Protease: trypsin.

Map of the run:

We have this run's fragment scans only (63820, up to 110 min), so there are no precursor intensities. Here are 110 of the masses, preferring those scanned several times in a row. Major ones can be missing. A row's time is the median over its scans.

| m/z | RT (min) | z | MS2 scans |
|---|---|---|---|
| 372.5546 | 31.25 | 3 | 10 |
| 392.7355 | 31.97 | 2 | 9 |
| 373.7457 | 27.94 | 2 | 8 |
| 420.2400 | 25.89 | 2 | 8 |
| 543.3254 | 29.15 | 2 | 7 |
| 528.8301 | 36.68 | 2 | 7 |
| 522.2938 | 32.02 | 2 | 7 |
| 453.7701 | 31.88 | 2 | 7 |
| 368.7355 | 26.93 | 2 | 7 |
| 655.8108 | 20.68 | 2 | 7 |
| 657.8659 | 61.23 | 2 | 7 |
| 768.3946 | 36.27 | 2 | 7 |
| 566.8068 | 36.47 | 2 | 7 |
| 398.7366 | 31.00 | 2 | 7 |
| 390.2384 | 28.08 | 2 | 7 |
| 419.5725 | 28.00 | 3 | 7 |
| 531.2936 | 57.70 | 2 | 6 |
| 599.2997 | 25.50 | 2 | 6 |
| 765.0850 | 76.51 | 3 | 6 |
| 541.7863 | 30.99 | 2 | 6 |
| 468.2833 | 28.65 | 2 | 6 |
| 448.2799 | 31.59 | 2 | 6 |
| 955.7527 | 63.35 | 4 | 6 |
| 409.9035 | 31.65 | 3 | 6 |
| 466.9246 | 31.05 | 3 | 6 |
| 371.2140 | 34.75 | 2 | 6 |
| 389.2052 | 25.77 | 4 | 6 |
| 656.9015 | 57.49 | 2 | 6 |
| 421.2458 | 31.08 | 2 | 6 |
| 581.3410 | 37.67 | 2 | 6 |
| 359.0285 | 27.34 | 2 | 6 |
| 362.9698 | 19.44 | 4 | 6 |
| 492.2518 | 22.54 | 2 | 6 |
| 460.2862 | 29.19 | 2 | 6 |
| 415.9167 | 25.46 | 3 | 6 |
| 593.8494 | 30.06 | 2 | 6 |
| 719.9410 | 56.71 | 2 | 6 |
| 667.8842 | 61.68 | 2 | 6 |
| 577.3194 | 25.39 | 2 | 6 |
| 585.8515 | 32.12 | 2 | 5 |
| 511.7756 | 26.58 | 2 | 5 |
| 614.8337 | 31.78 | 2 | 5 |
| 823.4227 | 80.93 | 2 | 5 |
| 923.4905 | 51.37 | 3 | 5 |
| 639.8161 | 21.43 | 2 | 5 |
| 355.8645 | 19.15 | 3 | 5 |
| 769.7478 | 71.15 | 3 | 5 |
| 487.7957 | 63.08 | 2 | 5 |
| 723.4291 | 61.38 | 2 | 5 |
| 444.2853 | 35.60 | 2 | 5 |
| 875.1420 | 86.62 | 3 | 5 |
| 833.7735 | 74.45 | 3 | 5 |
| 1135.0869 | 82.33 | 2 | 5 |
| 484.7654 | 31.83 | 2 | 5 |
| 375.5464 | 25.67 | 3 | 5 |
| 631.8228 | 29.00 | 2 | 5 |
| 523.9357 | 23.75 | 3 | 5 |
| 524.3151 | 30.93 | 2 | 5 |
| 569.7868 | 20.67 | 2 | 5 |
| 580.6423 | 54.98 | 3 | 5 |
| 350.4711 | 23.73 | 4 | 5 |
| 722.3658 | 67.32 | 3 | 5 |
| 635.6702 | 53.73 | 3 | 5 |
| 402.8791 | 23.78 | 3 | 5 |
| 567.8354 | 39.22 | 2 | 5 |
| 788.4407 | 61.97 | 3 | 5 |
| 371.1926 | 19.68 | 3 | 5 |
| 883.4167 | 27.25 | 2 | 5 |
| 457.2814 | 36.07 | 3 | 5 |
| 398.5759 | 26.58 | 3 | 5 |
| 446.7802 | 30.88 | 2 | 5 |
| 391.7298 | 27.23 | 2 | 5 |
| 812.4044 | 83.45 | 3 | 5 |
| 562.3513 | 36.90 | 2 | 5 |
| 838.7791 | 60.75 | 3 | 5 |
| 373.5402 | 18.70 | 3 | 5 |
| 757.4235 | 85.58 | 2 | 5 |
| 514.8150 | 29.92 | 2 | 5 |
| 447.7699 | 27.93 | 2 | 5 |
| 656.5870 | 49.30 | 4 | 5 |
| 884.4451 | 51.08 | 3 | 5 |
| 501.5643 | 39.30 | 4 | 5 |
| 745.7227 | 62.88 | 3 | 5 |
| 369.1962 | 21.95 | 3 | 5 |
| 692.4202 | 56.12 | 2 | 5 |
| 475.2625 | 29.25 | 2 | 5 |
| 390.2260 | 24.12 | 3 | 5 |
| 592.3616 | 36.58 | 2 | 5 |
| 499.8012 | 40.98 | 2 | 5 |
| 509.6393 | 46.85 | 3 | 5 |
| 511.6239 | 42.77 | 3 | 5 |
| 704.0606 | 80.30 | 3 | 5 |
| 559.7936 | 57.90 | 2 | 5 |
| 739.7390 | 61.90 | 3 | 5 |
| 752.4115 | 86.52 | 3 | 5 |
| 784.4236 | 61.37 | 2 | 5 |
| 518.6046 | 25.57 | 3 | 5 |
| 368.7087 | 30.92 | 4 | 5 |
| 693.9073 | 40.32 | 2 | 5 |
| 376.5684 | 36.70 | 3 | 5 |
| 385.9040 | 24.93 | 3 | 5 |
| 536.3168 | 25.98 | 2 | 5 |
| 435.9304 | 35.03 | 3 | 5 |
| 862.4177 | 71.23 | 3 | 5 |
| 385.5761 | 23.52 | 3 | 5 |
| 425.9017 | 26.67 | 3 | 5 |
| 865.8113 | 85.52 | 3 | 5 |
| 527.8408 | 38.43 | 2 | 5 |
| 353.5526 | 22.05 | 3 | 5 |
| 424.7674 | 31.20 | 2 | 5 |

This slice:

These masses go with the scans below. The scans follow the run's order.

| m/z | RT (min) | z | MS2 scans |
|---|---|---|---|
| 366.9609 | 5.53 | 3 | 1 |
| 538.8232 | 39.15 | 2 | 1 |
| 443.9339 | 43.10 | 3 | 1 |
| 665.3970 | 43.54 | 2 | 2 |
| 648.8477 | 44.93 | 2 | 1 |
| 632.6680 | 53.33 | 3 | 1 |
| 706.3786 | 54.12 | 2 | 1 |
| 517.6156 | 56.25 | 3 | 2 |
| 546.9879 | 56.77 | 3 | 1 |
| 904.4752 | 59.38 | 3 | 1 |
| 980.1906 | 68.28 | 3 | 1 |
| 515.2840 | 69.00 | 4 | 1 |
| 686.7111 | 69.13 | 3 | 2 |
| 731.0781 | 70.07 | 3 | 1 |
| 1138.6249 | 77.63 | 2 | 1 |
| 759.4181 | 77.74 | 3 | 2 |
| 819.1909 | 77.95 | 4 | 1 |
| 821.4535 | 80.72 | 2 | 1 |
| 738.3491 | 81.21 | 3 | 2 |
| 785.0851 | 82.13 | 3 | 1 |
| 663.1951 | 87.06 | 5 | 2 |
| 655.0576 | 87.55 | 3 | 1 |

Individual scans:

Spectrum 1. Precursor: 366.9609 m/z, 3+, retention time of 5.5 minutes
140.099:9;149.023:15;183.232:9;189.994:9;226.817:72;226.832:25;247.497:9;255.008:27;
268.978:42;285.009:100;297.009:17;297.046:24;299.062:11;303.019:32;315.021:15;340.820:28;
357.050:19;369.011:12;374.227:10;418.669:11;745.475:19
Plausible peptides: no peptide assigned

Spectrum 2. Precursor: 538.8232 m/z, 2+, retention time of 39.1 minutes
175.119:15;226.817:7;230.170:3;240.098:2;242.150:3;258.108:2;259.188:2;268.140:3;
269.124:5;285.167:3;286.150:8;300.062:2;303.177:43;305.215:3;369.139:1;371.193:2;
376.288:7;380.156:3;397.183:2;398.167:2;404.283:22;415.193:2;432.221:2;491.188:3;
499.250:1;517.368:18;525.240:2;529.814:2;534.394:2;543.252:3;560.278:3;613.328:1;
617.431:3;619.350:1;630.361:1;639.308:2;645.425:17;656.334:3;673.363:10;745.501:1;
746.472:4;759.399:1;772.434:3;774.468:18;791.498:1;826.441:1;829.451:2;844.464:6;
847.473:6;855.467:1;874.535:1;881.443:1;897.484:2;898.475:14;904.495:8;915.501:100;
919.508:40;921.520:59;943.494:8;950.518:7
Plausible peptides:
1. [+304.2071]-VLQEGAR (40%)
2. other (60%)
Ions assigned:
175.119 y1
240.098 EGA-H2O internal
258.108 EGA internal
285.167 y3-H2O
286.150 y3-NH3
303.177 y3
305.215 intact tag
371.193 LQE internal
376.288 a1
404.283 b1
415.193 y4-NH3
432.221 y4
517.368 b2
529.814 prec-H2O^2
543.252 y5-NH3
560.278 y5
617.431 a3
645.425 b3
656.334 y6-NH3
673.363 y6
746.472 a4
774.468 b4

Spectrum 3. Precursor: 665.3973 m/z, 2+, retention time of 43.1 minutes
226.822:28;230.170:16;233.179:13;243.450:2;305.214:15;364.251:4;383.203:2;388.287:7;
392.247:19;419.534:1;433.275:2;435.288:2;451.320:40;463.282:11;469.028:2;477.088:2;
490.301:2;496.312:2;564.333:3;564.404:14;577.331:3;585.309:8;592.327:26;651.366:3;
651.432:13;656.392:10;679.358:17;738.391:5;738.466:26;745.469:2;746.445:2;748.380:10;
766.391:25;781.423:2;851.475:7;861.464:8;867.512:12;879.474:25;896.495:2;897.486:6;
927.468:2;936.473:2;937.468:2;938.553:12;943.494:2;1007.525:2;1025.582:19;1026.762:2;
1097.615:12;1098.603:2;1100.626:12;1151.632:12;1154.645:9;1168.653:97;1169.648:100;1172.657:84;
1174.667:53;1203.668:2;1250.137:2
Plausible peptides:
1. [+304.2071]-SAESSLK[+304.2071] (95%)
Ions assigned:
305.214 intact tag
364.251 a1
392.247 b1
435.288 a2
451.320 y1
463.282 b2
564.333 a3
564.404 y2
592.327 b3
651.366 a4
651.432 y3
656.392 prec-H2O^2
679.358 b4
738.391 a5
738.466 y4
748.380 b5-H2O
766.391 b5
851.475 a6
861.464 b6-H2O
867.512 y5
879.474 b6
938.553 y6

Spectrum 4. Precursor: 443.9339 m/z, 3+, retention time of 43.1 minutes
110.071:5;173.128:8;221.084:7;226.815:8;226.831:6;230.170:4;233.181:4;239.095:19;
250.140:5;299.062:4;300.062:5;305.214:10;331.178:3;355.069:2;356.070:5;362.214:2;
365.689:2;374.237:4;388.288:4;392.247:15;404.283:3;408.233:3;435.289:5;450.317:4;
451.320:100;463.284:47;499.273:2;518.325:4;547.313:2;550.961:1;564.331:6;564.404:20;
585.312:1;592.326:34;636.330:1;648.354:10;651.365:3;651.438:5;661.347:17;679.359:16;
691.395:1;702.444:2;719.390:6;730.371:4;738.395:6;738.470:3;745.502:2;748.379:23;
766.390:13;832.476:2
Same neutral mass as scan 3, at another charge and at about the same time. Shared peaks include that scan's b2, b3, b4, b5, y1, y2, y3 and y4.
Plausible peptides:
1. [+304.2071]-SAESSLK[+304.2071] (95%)
Ions assigned:
305.214 intact tag
392.247 b1
435.289 a2
451.320 y1
463.284 b2
564.331 a3
564.404 y2
592.326 b3
651.365 a4
651.438 y3
661.347 b4-H2O
679.359 b4
738.395 a5
738.470 y4
748.379 b5-H2O
766.390 b5

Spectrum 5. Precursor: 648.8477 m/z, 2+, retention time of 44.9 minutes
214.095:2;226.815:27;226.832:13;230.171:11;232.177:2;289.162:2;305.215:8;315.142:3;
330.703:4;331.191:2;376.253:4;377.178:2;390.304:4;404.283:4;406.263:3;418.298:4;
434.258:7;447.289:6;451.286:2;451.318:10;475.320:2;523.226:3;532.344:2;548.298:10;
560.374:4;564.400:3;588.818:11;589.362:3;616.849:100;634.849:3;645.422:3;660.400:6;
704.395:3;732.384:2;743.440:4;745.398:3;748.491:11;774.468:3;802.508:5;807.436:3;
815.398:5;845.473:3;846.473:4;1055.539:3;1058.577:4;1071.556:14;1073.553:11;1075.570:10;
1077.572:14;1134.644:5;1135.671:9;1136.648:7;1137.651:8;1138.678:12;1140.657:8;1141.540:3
Plausible peptides:
1. [+304.2071]-LNGAM[+15.9949]ISDR (90%)
Ions assigned:
305.215 intact tag
377.178 y3
390.304 a1
418.298 b1
532.344 b2
589.362 b3
616.849 prec-CH4SO^2
660.400 b4
743.440 b5-CH4SO
807.436 b5
815.398 y8-CH4SO
1058.577 b8-CH4SO

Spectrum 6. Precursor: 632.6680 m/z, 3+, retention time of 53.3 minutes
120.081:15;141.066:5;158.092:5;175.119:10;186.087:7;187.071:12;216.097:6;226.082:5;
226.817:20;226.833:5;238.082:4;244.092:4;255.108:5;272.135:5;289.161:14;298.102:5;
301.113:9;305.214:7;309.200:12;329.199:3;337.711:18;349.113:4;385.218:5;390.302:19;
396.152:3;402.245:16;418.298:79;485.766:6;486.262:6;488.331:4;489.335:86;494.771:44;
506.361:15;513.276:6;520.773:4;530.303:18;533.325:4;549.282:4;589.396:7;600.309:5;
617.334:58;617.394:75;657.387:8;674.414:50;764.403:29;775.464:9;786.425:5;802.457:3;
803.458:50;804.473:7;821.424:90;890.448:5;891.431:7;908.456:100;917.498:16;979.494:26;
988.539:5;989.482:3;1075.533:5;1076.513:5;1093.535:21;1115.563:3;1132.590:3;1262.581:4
Plausible peptides:
1. [+304.2071]-IAQGENASGFSQINR (99%)
Ions assigned:
120.081 immonium F
158.092 y1-NH3
175.119 y1
186.087 QG internal
187.071 GE internal
216.097 SQ internal
226.082 EN-H2O internal
244.092 EN internal
272.135 y2-NH3
289.161 y2
301.113 GEN internal
305.214 intact tag
385.218 y3-NH3
390.302 a1
402.245 y3
418.298 b1
489.335 b2
513.276 y4-NH3
530.303 y4
589.396 a3
600.309 y5-NH3
617.334 y5
617.394 b3
657.387 b4-NH3
674.414 b4
764.403 y6
775.464 a5
786.425 b5-NH3
803.458 b5
821.424 y7
890.448 y8-H2O
891.431 y8-NH3
908.456 y8
917.498 b6
979.494 y9
988.539 b7
1075.533 y10-H2O
1076.513 y10-NH3
1093.535 y10
1115.563 b9-NH3
1132.590 b9
1262.581 y12-NH3

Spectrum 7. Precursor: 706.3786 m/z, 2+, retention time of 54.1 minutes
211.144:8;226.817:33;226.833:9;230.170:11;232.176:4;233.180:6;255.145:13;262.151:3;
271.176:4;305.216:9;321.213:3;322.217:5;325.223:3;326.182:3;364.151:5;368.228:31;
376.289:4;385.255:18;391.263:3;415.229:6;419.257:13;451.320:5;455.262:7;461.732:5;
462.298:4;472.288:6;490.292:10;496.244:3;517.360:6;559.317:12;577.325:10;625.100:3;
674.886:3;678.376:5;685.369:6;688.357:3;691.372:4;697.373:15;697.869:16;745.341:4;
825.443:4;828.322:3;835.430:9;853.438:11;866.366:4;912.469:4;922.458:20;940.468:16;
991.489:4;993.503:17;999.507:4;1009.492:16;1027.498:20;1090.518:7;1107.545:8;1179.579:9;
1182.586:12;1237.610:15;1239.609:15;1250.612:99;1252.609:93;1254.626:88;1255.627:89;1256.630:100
Plausible peptides:
1. [+304.2071]-NASEFSSPLR (99%)
Ions assigned:
271.176 y2-NH3
305.216 intact tag
364.151 SEF internal
368.228 y3-NH3
385.255 y3
391.263 a1
419.257 b1
455.262 y4-NH3
461.732 y8^2
462.298 a2
472.288 y4
490.292 b2
559.317 y5
577.325 b3
688.357 b4-H2O
697.373 prec-H2O^2
697.869 prec-NH3^2
825.443 a5
835.430 y7
853.438 b5
912.469 a6
922.458 y8
940.468 b6
993.503 y9
999.507 a7
1009.492 b7-H2O
1027.498 b7

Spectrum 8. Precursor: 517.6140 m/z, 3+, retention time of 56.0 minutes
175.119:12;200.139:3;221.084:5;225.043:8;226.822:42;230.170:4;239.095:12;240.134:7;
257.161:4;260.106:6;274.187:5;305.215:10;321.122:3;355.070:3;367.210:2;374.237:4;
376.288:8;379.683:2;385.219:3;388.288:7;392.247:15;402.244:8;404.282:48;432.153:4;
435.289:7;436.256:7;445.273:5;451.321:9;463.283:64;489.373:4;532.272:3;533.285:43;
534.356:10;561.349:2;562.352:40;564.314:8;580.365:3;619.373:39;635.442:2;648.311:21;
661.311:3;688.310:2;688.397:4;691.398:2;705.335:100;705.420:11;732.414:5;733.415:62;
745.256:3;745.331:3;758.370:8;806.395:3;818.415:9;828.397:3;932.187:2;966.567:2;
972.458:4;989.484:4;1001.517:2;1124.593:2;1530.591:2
Plausible peptides:
1. [+304.2071]-SAVGNIGDMQVR (99%)
Ions assigned:
175.119 y1
257.161 y2-NH3
260.106 MQ internal
274.187 y2
305.215 intact tag
385.219 y3-NH3
392.247 b1
402.244 y3
432.153 GDMQ internal
435.289 a2
445.273 b2-H2O
463.283 b2
533.285 y4
534.356 a3
562.352 b3
619.373 b4
648.311 y5
688.310 y6-NH3
705.335 y6
705.420 a5
733.415 b5
818.415 y7
972.458 y9-NH3
989.484 y9
1001.517 b8-NH3

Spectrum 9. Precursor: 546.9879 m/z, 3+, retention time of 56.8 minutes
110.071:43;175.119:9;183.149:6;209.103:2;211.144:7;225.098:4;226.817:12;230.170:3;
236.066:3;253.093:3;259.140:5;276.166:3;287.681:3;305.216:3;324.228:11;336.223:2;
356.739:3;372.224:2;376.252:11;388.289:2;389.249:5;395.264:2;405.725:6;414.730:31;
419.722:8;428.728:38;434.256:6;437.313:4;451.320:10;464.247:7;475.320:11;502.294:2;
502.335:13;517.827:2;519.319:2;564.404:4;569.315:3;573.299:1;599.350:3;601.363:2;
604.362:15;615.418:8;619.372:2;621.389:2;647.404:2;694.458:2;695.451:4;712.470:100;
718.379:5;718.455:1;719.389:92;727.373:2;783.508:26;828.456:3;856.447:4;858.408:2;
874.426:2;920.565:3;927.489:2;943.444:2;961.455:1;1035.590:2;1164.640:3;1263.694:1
Plausible peptides:
1. [+304.2071]-AVEDHAPILITR (99%)
Ions assigned:
110.071 immonium H
175.119 y1
183.149 PI-CO internal
209.103 HA internal
211.144 PI internal
225.098 DH-CO internal
253.093 DH internal
259.140 y2-NH3
276.166 y2
305.216 intact tag
324.228 PIL internal
356.739 y6^2
372.224 y3-NH3
376.252 b1
389.249 y3
395.264 APIL internal
419.722 b5-H2O^2
428.728 b5^2
437.313 PILI internal
464.247 b6^2
475.320 b2
502.335 y4
569.315 b8^2
604.362 b3
615.418 y5
694.458 y6-H2O
695.451 y6-NH3
712.470 y6
719.389 b4
783.508 y7
828.456 a5
856.447 b5
920.565 y8
927.489 b6
1035.590 y9
1164.640 y10
1263.694 y11

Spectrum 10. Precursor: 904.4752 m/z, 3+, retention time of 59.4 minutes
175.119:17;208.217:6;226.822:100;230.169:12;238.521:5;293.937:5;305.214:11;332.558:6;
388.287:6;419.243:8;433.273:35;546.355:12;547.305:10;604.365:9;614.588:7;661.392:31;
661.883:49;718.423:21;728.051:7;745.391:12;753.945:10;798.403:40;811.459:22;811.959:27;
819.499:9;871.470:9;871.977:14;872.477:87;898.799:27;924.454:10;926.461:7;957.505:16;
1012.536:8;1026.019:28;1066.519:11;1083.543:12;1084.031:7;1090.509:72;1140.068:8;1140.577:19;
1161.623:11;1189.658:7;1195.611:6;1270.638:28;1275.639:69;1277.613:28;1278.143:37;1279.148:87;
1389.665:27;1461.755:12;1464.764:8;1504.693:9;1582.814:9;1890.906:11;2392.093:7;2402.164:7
Plausible peptides:
1. [+304.2071]-QLDNK[+304.2071]DIADYEHNQLMR (99%)
Ions assigned:
175.119 y1
305.214 intact tag
419.243 y3
433.273 b1
546.355 b2
547.305 y4
604.365 b5^2
661.392 b3
661.883 b6^2
718.423 b7^2
753.945 b8^2
798.403 y6
811.459 b9^2
811.959 b9^2 M+1
898.799 prec-NH3^3
957.505 b11^2
1026.019 b12^2
1083.543 y15^2
1090.509 y8
1140.068 y16^2
1140.577 y16^2 M+1
1389.665 y11
1504.693 y12

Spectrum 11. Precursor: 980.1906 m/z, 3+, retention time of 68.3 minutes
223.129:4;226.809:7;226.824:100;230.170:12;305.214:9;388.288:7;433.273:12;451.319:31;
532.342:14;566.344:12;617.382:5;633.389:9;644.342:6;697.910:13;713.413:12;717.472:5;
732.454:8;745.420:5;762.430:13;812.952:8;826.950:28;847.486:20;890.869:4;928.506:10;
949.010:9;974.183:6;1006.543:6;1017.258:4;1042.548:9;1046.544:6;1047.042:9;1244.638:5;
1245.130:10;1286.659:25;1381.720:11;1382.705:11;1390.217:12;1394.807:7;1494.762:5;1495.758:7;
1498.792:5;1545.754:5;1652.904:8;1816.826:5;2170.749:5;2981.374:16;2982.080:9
Plausible peptides:
1. [+304.2071]-GAVTVDK[+304.2071]DEEPFNTNFDK[+304.2071] (99%)
Ions assigned:
305.214 intact tag
433.273 b2
451.319 y1
532.342 b3
566.344 y2
633.389 b4
697.910 b8^2
713.413 y3
732.454 b5
762.430 b9^2
826.950 b10^2
847.486 b6
928.506 y5
949.010 b12^2
974.183 prec-H2O^3
1042.548 y6
1046.544 y12^2
1047.042 y12^2 M+1
1244.638 b17^2
1245.130 y16-NH3^2
1286.659 y8
1394.807 b8
1652.904 b10

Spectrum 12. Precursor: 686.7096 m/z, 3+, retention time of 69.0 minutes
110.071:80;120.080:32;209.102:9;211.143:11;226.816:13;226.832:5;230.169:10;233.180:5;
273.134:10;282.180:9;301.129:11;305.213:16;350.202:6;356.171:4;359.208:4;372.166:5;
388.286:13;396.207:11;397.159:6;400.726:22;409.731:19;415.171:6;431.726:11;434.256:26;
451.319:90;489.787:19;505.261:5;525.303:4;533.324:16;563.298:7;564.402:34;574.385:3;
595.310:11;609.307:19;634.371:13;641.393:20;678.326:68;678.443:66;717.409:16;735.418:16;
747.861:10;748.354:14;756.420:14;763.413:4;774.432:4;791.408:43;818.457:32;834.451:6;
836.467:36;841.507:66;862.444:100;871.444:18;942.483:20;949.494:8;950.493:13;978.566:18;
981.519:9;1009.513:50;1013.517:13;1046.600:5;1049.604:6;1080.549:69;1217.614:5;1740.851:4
Plausible peptides:
1. [+304.2071]-EEDLAFAHYNLK[+304.2071] (99%)
Ions assigned:
110.071 immonium H
120.080 immonium F
209.102 AH internal
273.134 HY-CO internal
301.129 HY internal
305.213 intact tag
356.171 FAH internal
372.166 AHY internal
415.171 HYN internal
434.256 b1
451.319 y1
489.787 y5^2
525.303 y6^2
563.298 b2
564.402 y2
609.307 b8^2
678.326 b3
678.443 y3
747.861 b10^2
763.413 a4
791.408 b4
834.451 a5
841.507 y4
862.444 b5
978.566 y5
981.519 a6
1009.513 b6
1049.604 y6
1080.549 b7
1217.614 b8

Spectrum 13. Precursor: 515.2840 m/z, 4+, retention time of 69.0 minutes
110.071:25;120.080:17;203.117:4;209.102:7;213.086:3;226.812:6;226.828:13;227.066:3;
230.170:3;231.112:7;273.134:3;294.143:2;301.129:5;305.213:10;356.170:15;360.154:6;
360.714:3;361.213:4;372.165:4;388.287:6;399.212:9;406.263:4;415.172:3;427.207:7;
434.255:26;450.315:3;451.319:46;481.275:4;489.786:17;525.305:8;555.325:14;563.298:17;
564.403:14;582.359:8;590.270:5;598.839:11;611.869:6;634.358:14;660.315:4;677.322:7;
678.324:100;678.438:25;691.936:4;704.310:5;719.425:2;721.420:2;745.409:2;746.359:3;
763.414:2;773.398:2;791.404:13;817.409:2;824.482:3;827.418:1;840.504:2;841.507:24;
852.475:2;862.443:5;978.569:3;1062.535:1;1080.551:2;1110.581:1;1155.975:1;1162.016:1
The same neutral mass as scan 12, in a different charge state and at about the same time. Shared peaks include scan 12's b7, y1, y2, y3, y4, y5, y5^2 and y6^2.
Plausible peptides:
1. [+304.2071]-EEDLAFAHYNLK[+304.2071] (99%)
Ions assigned:
110.071 immonium H
120.080 immonium F
209.102 AH internal
273.134 HY-CO internal
301.129 HY internal
305.213 intact tag
356.170 FAH internal
372.165 AHY internal
406.263 a1
415.172 HYN internal
427.207 AFAH internal
434.255 b1
451.319 y1
481.275 y5-NH3^2
489.786 y5^2
525.305 y6^2
563.298 b2
564.403 y2
598.839 y7^2
634.358 y8^2
660.315 b3-H2O
678.324 b3
678.438 y3
763.414 a4
773.398 b4-H2O
791.404 b4
824.482 y4-NH3
841.507 y4
862.443 b5
978.569 y5
1062.535 b7-H2O
1080.551 b7

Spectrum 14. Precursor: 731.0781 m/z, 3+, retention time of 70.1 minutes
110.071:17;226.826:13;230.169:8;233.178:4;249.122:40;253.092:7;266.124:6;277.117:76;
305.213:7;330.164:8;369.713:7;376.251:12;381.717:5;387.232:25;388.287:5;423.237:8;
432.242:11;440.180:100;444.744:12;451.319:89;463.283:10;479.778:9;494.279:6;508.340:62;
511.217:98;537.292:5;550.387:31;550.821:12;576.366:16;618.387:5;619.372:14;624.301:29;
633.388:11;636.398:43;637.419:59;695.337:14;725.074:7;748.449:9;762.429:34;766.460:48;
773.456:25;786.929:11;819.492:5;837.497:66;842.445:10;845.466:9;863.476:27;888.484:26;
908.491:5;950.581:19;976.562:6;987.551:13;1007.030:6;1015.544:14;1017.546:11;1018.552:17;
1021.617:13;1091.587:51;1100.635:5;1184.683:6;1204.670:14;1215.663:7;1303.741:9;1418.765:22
Plausible peptides:
1. [+304.2071]-ASLGETIDIVDHQGK[+304.2071] (99%)
Ions assigned:
110.071 immonium H
253.092 DH internal
266.124 HQ internal
305.213 intact tag
330.164 TID internal
376.251 b1
387.232 y4^2
444.744 y5^2
451.319 y1
463.283 b2
494.279 y6^2
508.340 y2
550.821 y7^2
576.366 b3
618.387 y3-H2O
619.372 y3-NH3
633.388 b4
636.398 y3
725.074 prec-H2O^3
762.429 b5
773.456 y4
842.445 b13^2
845.466 b6-H2O
863.476 b6
888.484 y5
908.491 y14^2
976.562 b7
987.551 y6
1091.587 b8
1100.635 y7
1204.670 b9
1215.663 y8
1303.741 b10
1418.765 b11

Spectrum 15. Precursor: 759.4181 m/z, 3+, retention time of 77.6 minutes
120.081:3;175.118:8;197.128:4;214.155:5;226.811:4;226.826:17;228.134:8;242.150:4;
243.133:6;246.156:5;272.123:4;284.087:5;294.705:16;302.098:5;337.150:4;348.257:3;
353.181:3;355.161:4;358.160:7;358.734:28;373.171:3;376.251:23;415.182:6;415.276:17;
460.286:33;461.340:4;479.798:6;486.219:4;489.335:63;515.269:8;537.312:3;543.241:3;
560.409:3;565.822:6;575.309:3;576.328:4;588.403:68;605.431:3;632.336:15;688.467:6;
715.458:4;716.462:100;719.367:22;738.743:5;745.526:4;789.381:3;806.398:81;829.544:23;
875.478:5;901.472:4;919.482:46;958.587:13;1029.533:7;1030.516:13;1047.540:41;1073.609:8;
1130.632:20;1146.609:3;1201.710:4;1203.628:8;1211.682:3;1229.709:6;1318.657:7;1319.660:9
Plausible peptides:
1. [+304.2071]-AIVQLEDGVQISSGDTLAR (99%)
Ions assigned:
175.118 y1
214.155 QL-CO internal
228.134 VQ internal
242.150 QL internal
243.133 LE internal
246.156 y2
272.123 DGV internal
284.087 EDG-H2O internal
302.098 EDG internal
348.257 a1
358.160 LED internal
376.251 b1
415.182 LEDG internal
460.286 y4
461.340 a2
486.219 QLED internal
489.335 b2
515.269 y10-H2O^2
560.409 a3
575.309 y5
588.403 b3
632.336 y6
688.467 a4
716.462 b4
719.367 y7
806.398 y8
829.544 b5
901.472 y9-H2O
919.482 y9
958.587 b6
1029.533 y10-H2O
1030.516 y10-NH3
1047.540 y10
1073.609 b7
1130.632 b8
1146.609 y11
1201.710 a9
1203.628 y12
1211.682 b9-H2O
1229.709 b9
1318.657 y13
1319.660 y13 M+1

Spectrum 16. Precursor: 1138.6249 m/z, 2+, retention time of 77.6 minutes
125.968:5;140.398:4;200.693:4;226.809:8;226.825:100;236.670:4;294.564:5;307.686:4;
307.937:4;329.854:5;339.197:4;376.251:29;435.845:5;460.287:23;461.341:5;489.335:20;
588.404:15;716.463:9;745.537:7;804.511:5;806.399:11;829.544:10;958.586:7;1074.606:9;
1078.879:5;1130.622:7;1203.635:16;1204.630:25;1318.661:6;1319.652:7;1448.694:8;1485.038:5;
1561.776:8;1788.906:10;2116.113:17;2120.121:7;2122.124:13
Same neutral mass as scan 15, in a different charge state and at about the same time. The peaks in common include scan 15's b3, b4, b5, b6, y4, y8, y12 and y13.
Plausible peptides:
1. [+304.2071]-AIVQLEDGVQISSGDTLAR (99%)
Ions assigned:
376.251 b1
460.287 y4
461.341 a2
489.335 b2
588.404 b3
716.463 b4
806.399 y8
829.544 b5
958.586 b6
1203.635 y12
1318.661 y13

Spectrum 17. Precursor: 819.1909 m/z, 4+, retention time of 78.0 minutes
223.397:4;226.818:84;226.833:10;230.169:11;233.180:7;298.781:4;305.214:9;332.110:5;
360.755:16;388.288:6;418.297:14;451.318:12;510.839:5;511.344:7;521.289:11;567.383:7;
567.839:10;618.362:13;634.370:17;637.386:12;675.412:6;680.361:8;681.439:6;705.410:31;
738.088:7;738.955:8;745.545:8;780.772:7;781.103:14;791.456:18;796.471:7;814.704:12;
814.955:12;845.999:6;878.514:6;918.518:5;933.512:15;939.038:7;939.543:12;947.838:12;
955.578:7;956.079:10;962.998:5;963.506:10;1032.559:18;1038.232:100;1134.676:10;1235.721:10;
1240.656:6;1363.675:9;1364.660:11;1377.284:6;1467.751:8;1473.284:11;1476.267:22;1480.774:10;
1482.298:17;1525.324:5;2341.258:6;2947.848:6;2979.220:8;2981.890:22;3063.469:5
Plausible peptides:
1. [+304.2071]-DLM[+15.9949]SEDVTSVWVDDVEIHK[+304.2071]K[+304.2071] (90%)
Ions assigned:
305.214 intact tag
451.318 y1
510.839 y3^2
567.383 y4^2
680.361 b3
681.439 y6^2
738.955 y7^2
796.471 y8^2
845.999 y9^2
939.038 y10^2
939.543 y10^2 M+1
Looks chimeric with: [+304.2071]-TDLALDEWDK[+304.2071]EITPSTELRK[+304.2071] (4+), giving b2 521.289, b3 634.370, b4 705.410, b6 933.512, y7 1134.676, y8 1235.721

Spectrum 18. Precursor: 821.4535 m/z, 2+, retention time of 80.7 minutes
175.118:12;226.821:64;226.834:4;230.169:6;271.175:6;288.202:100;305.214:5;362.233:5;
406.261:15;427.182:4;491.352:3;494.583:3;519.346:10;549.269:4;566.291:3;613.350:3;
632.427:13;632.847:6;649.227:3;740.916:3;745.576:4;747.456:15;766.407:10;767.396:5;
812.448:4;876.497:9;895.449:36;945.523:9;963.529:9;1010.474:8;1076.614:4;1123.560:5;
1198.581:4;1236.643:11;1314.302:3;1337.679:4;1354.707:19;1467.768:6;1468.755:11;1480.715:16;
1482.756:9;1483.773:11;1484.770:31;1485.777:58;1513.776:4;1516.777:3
Plausible peptides:
1. [+304.2071]-TLIDESIYDLR (99%)
Ions assigned:
175.118 y1
271.175 y2-NH3
288.202 y2
305.214 intact tag
406.261 b1
491.352 a2
519.346 b2
549.269 y4-NH3
566.291 y4
632.427 b3
747.456 b4
766.407 y6
812.448 prec-H2O^2
876.497 b5
895.449 y7
945.523 b6-H2O
963.529 b6
1010.474 y8
1076.614 b7
1123.560 y9
1236.643 y10
1354.707 b9

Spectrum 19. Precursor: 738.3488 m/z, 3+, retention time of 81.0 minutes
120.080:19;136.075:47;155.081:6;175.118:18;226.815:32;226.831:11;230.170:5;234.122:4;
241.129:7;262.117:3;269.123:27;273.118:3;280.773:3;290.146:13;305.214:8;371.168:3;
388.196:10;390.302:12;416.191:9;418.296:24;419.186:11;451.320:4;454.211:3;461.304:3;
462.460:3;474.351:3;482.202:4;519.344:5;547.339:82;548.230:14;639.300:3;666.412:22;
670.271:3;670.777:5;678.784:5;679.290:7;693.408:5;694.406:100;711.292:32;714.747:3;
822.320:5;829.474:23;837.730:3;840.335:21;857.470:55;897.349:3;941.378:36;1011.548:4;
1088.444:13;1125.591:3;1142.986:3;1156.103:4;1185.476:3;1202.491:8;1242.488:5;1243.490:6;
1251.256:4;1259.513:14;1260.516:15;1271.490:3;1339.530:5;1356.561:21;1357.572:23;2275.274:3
Plausible peptides:
1. [+304.2071]-IEFYPGNFTEYEEDR (99%)
Ions assigned:
120.080 immonium F
136.075 immonium Y
155.081 PG internal
175.118 y1
234.122 NF-CO internal
262.117 NF internal
269.123 PGN internal
273.118 y2-NH3
290.146 y2
305.214 intact tag
390.302 a1
416.191 PGNF internal
418.296 b1
419.186 y3
519.344 a2
547.339 b2
548.230 y4
666.412 a3
670.271 y11-NH3^2
670.777 y11-NH3^2 M+1
678.784 y11^2
679.290 y11^2 M+1
694.406 b3
711.292 y5
822.320 y6-H2O
829.474 a4
840.335 y6
857.470 b4
941.378 y7
1011.548 b6
1088.444 y8
1125.591 b7
1185.476 y9-NH3
1202.491 y9
1242.488 y10-NH3
1243.490 y10-NH3 M+1
1259.513 y10
1260.516 y10 M+1
1339.530 y11-NH3
1356.561 y11
1357.572 y11 M+1

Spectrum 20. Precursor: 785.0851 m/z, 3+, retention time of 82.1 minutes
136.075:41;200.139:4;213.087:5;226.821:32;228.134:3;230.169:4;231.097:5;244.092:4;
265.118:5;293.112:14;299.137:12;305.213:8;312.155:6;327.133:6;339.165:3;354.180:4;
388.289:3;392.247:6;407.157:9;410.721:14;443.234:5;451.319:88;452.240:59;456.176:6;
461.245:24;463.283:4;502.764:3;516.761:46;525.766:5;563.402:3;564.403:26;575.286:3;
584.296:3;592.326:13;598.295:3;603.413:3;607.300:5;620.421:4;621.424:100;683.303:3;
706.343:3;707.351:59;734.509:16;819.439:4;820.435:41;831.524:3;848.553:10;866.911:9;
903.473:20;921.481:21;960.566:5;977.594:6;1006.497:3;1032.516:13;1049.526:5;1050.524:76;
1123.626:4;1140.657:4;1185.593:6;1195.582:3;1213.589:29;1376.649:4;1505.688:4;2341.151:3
Plausible peptides:
1. [+304.2071]-SAEDLTEYYENLGIK[+304.2071] (99%)
Ions assigned:
136.075 immonium Y
200.139 NL-CO internal
213.087 TE-H2O internal
228.134 NL internal
231.097 TE internal
244.092 EN internal
265.118 EY-CO internal
293.112 EY internal
299.137 YY-CO internal
305.213 intact tag
327.133 YY internal
392.247 b1
407.157 YEN internal
451.319 y1
456.176 EYY internal
463.283 b2
564.403 y2
592.326 b3
603.413 y3-H2O
621.424 y3
707.351 b4
734.509 y4
820.435 b5
831.524 y5-NH3
848.553 y5
903.473 b6-H2O
921.481 b6
960.566 y6-NH3
977.594 y6
1032.516 b7-H2O
1050.524 b7
1123.626 y7-NH3
1140.657 y7
1185.593 a8
1195.582 b8-H2O
1213.589 b8
1376.649 b9
1505.688 b10

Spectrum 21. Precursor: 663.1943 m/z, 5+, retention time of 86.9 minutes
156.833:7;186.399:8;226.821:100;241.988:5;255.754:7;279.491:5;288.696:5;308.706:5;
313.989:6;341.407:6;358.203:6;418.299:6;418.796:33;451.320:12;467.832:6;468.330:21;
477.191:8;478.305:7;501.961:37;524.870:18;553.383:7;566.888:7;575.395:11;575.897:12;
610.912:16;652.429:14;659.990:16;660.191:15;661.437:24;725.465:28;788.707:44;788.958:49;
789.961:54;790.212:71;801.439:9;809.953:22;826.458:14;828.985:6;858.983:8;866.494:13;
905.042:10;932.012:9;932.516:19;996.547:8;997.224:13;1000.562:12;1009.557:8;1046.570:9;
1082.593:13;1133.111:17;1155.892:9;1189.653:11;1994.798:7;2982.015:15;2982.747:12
Plausible peptides:
1. [+304.2071]-K[+304.2071]VVITATQMLDSMIK[+304.2071]NPRPTR (99%)
Ions assigned:
418.796 b2^2
468.330 b3^2
501.961 y10^3
524.870 b4^2
566.888 b5-NH3^2
575.395 b5^2
575.897 b5^2 M+1
610.912 b6^2
652.429 b7-H2O^2
661.437 b7^2
725.465 b8^2
801.439 y11-NH3^2
809.953 y11^2
866.494 y12^2
905.042 b11^2
932.012 y13^2
932.516 y13^2 M+1
1046.570 y15^2

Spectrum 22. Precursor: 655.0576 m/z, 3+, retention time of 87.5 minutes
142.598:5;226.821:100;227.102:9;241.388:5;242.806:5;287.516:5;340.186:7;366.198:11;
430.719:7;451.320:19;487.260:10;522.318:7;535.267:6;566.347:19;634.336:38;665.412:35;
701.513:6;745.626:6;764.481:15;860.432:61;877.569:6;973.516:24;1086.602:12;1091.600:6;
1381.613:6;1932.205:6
Plausible peptides:
1. [+304.2071]-DDVPEILIVVDK[+304.2071] (99%)
Ions assigned:
227.102 PE internal
340.186 PEI internal
451.320 y1
535.267 b2
566.347 y2
634.336 b3
665.412 y3
764.481 y4
860.432 b5
877.569 y5
973.516 b6
1086.602 b7

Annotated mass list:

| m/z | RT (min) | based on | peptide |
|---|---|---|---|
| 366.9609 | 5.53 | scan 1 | not assigned |
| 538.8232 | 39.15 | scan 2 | [+304.2071]-VLQEGAR (only a guess) |
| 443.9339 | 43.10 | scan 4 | [+304.2071]-SAESSLK[+304.2071] |
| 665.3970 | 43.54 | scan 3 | [+304.2071]-SAESSLK[+304.2071] |
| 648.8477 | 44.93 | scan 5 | [+304.2071]-LNGAM[+15.9949]ISDR |
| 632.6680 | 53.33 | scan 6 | [+304.2071]-IAQGENASGFSQINR |
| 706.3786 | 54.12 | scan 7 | [+304.2071]-NASEFSSPLR |
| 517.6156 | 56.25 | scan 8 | [+304.2071]-SAVGNIGDMQVR |
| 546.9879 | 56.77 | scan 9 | [+304.2071]-AVEDHAPILITR |
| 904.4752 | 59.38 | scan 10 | [+304.2071]-QLDNK[+304.2071]DIADYEHNQLMR |
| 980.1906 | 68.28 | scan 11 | [+304.2071]-GAVTVDK[+304.2071]DEEPFNTNFDK[+304.2071] |
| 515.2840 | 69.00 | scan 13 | [+304.2071]-EEDLAFAHYNLK[+304.2071] |
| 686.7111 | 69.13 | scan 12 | [+304.2071]-EEDLAFAHYNLK[+304.2071] |
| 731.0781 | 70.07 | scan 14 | [+304.2071]-ASLGETIDIVDHQGK[+304.2071] |
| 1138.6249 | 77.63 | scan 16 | [+304.2071]-AIVQLEDGVQISSGDTLAR |
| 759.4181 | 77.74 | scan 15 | [+304.2071]-AIVQLEDGVQISSGDTLAR |
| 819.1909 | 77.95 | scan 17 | [+304.2071]-DLM[+15.9949]SEDVTSVWVDDVEIHK[+304.2071]K[+304.2071] |
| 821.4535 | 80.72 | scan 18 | [+304.2071]-TLIDESIYDLR |
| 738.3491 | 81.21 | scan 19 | [+304.2071]-IEFYPGNFTEYEEDR |
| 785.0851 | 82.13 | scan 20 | [+304.2071]-SAEDLTEYYENLGIK[+304.2071] |
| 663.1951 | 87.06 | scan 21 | [+304.2071]-K[+304.2071]VVITATQMLDSMIK[+304.2071]NPRPTR |
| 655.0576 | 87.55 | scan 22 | [+304.2071]-DDVPEILIVVDK[+304.2071] |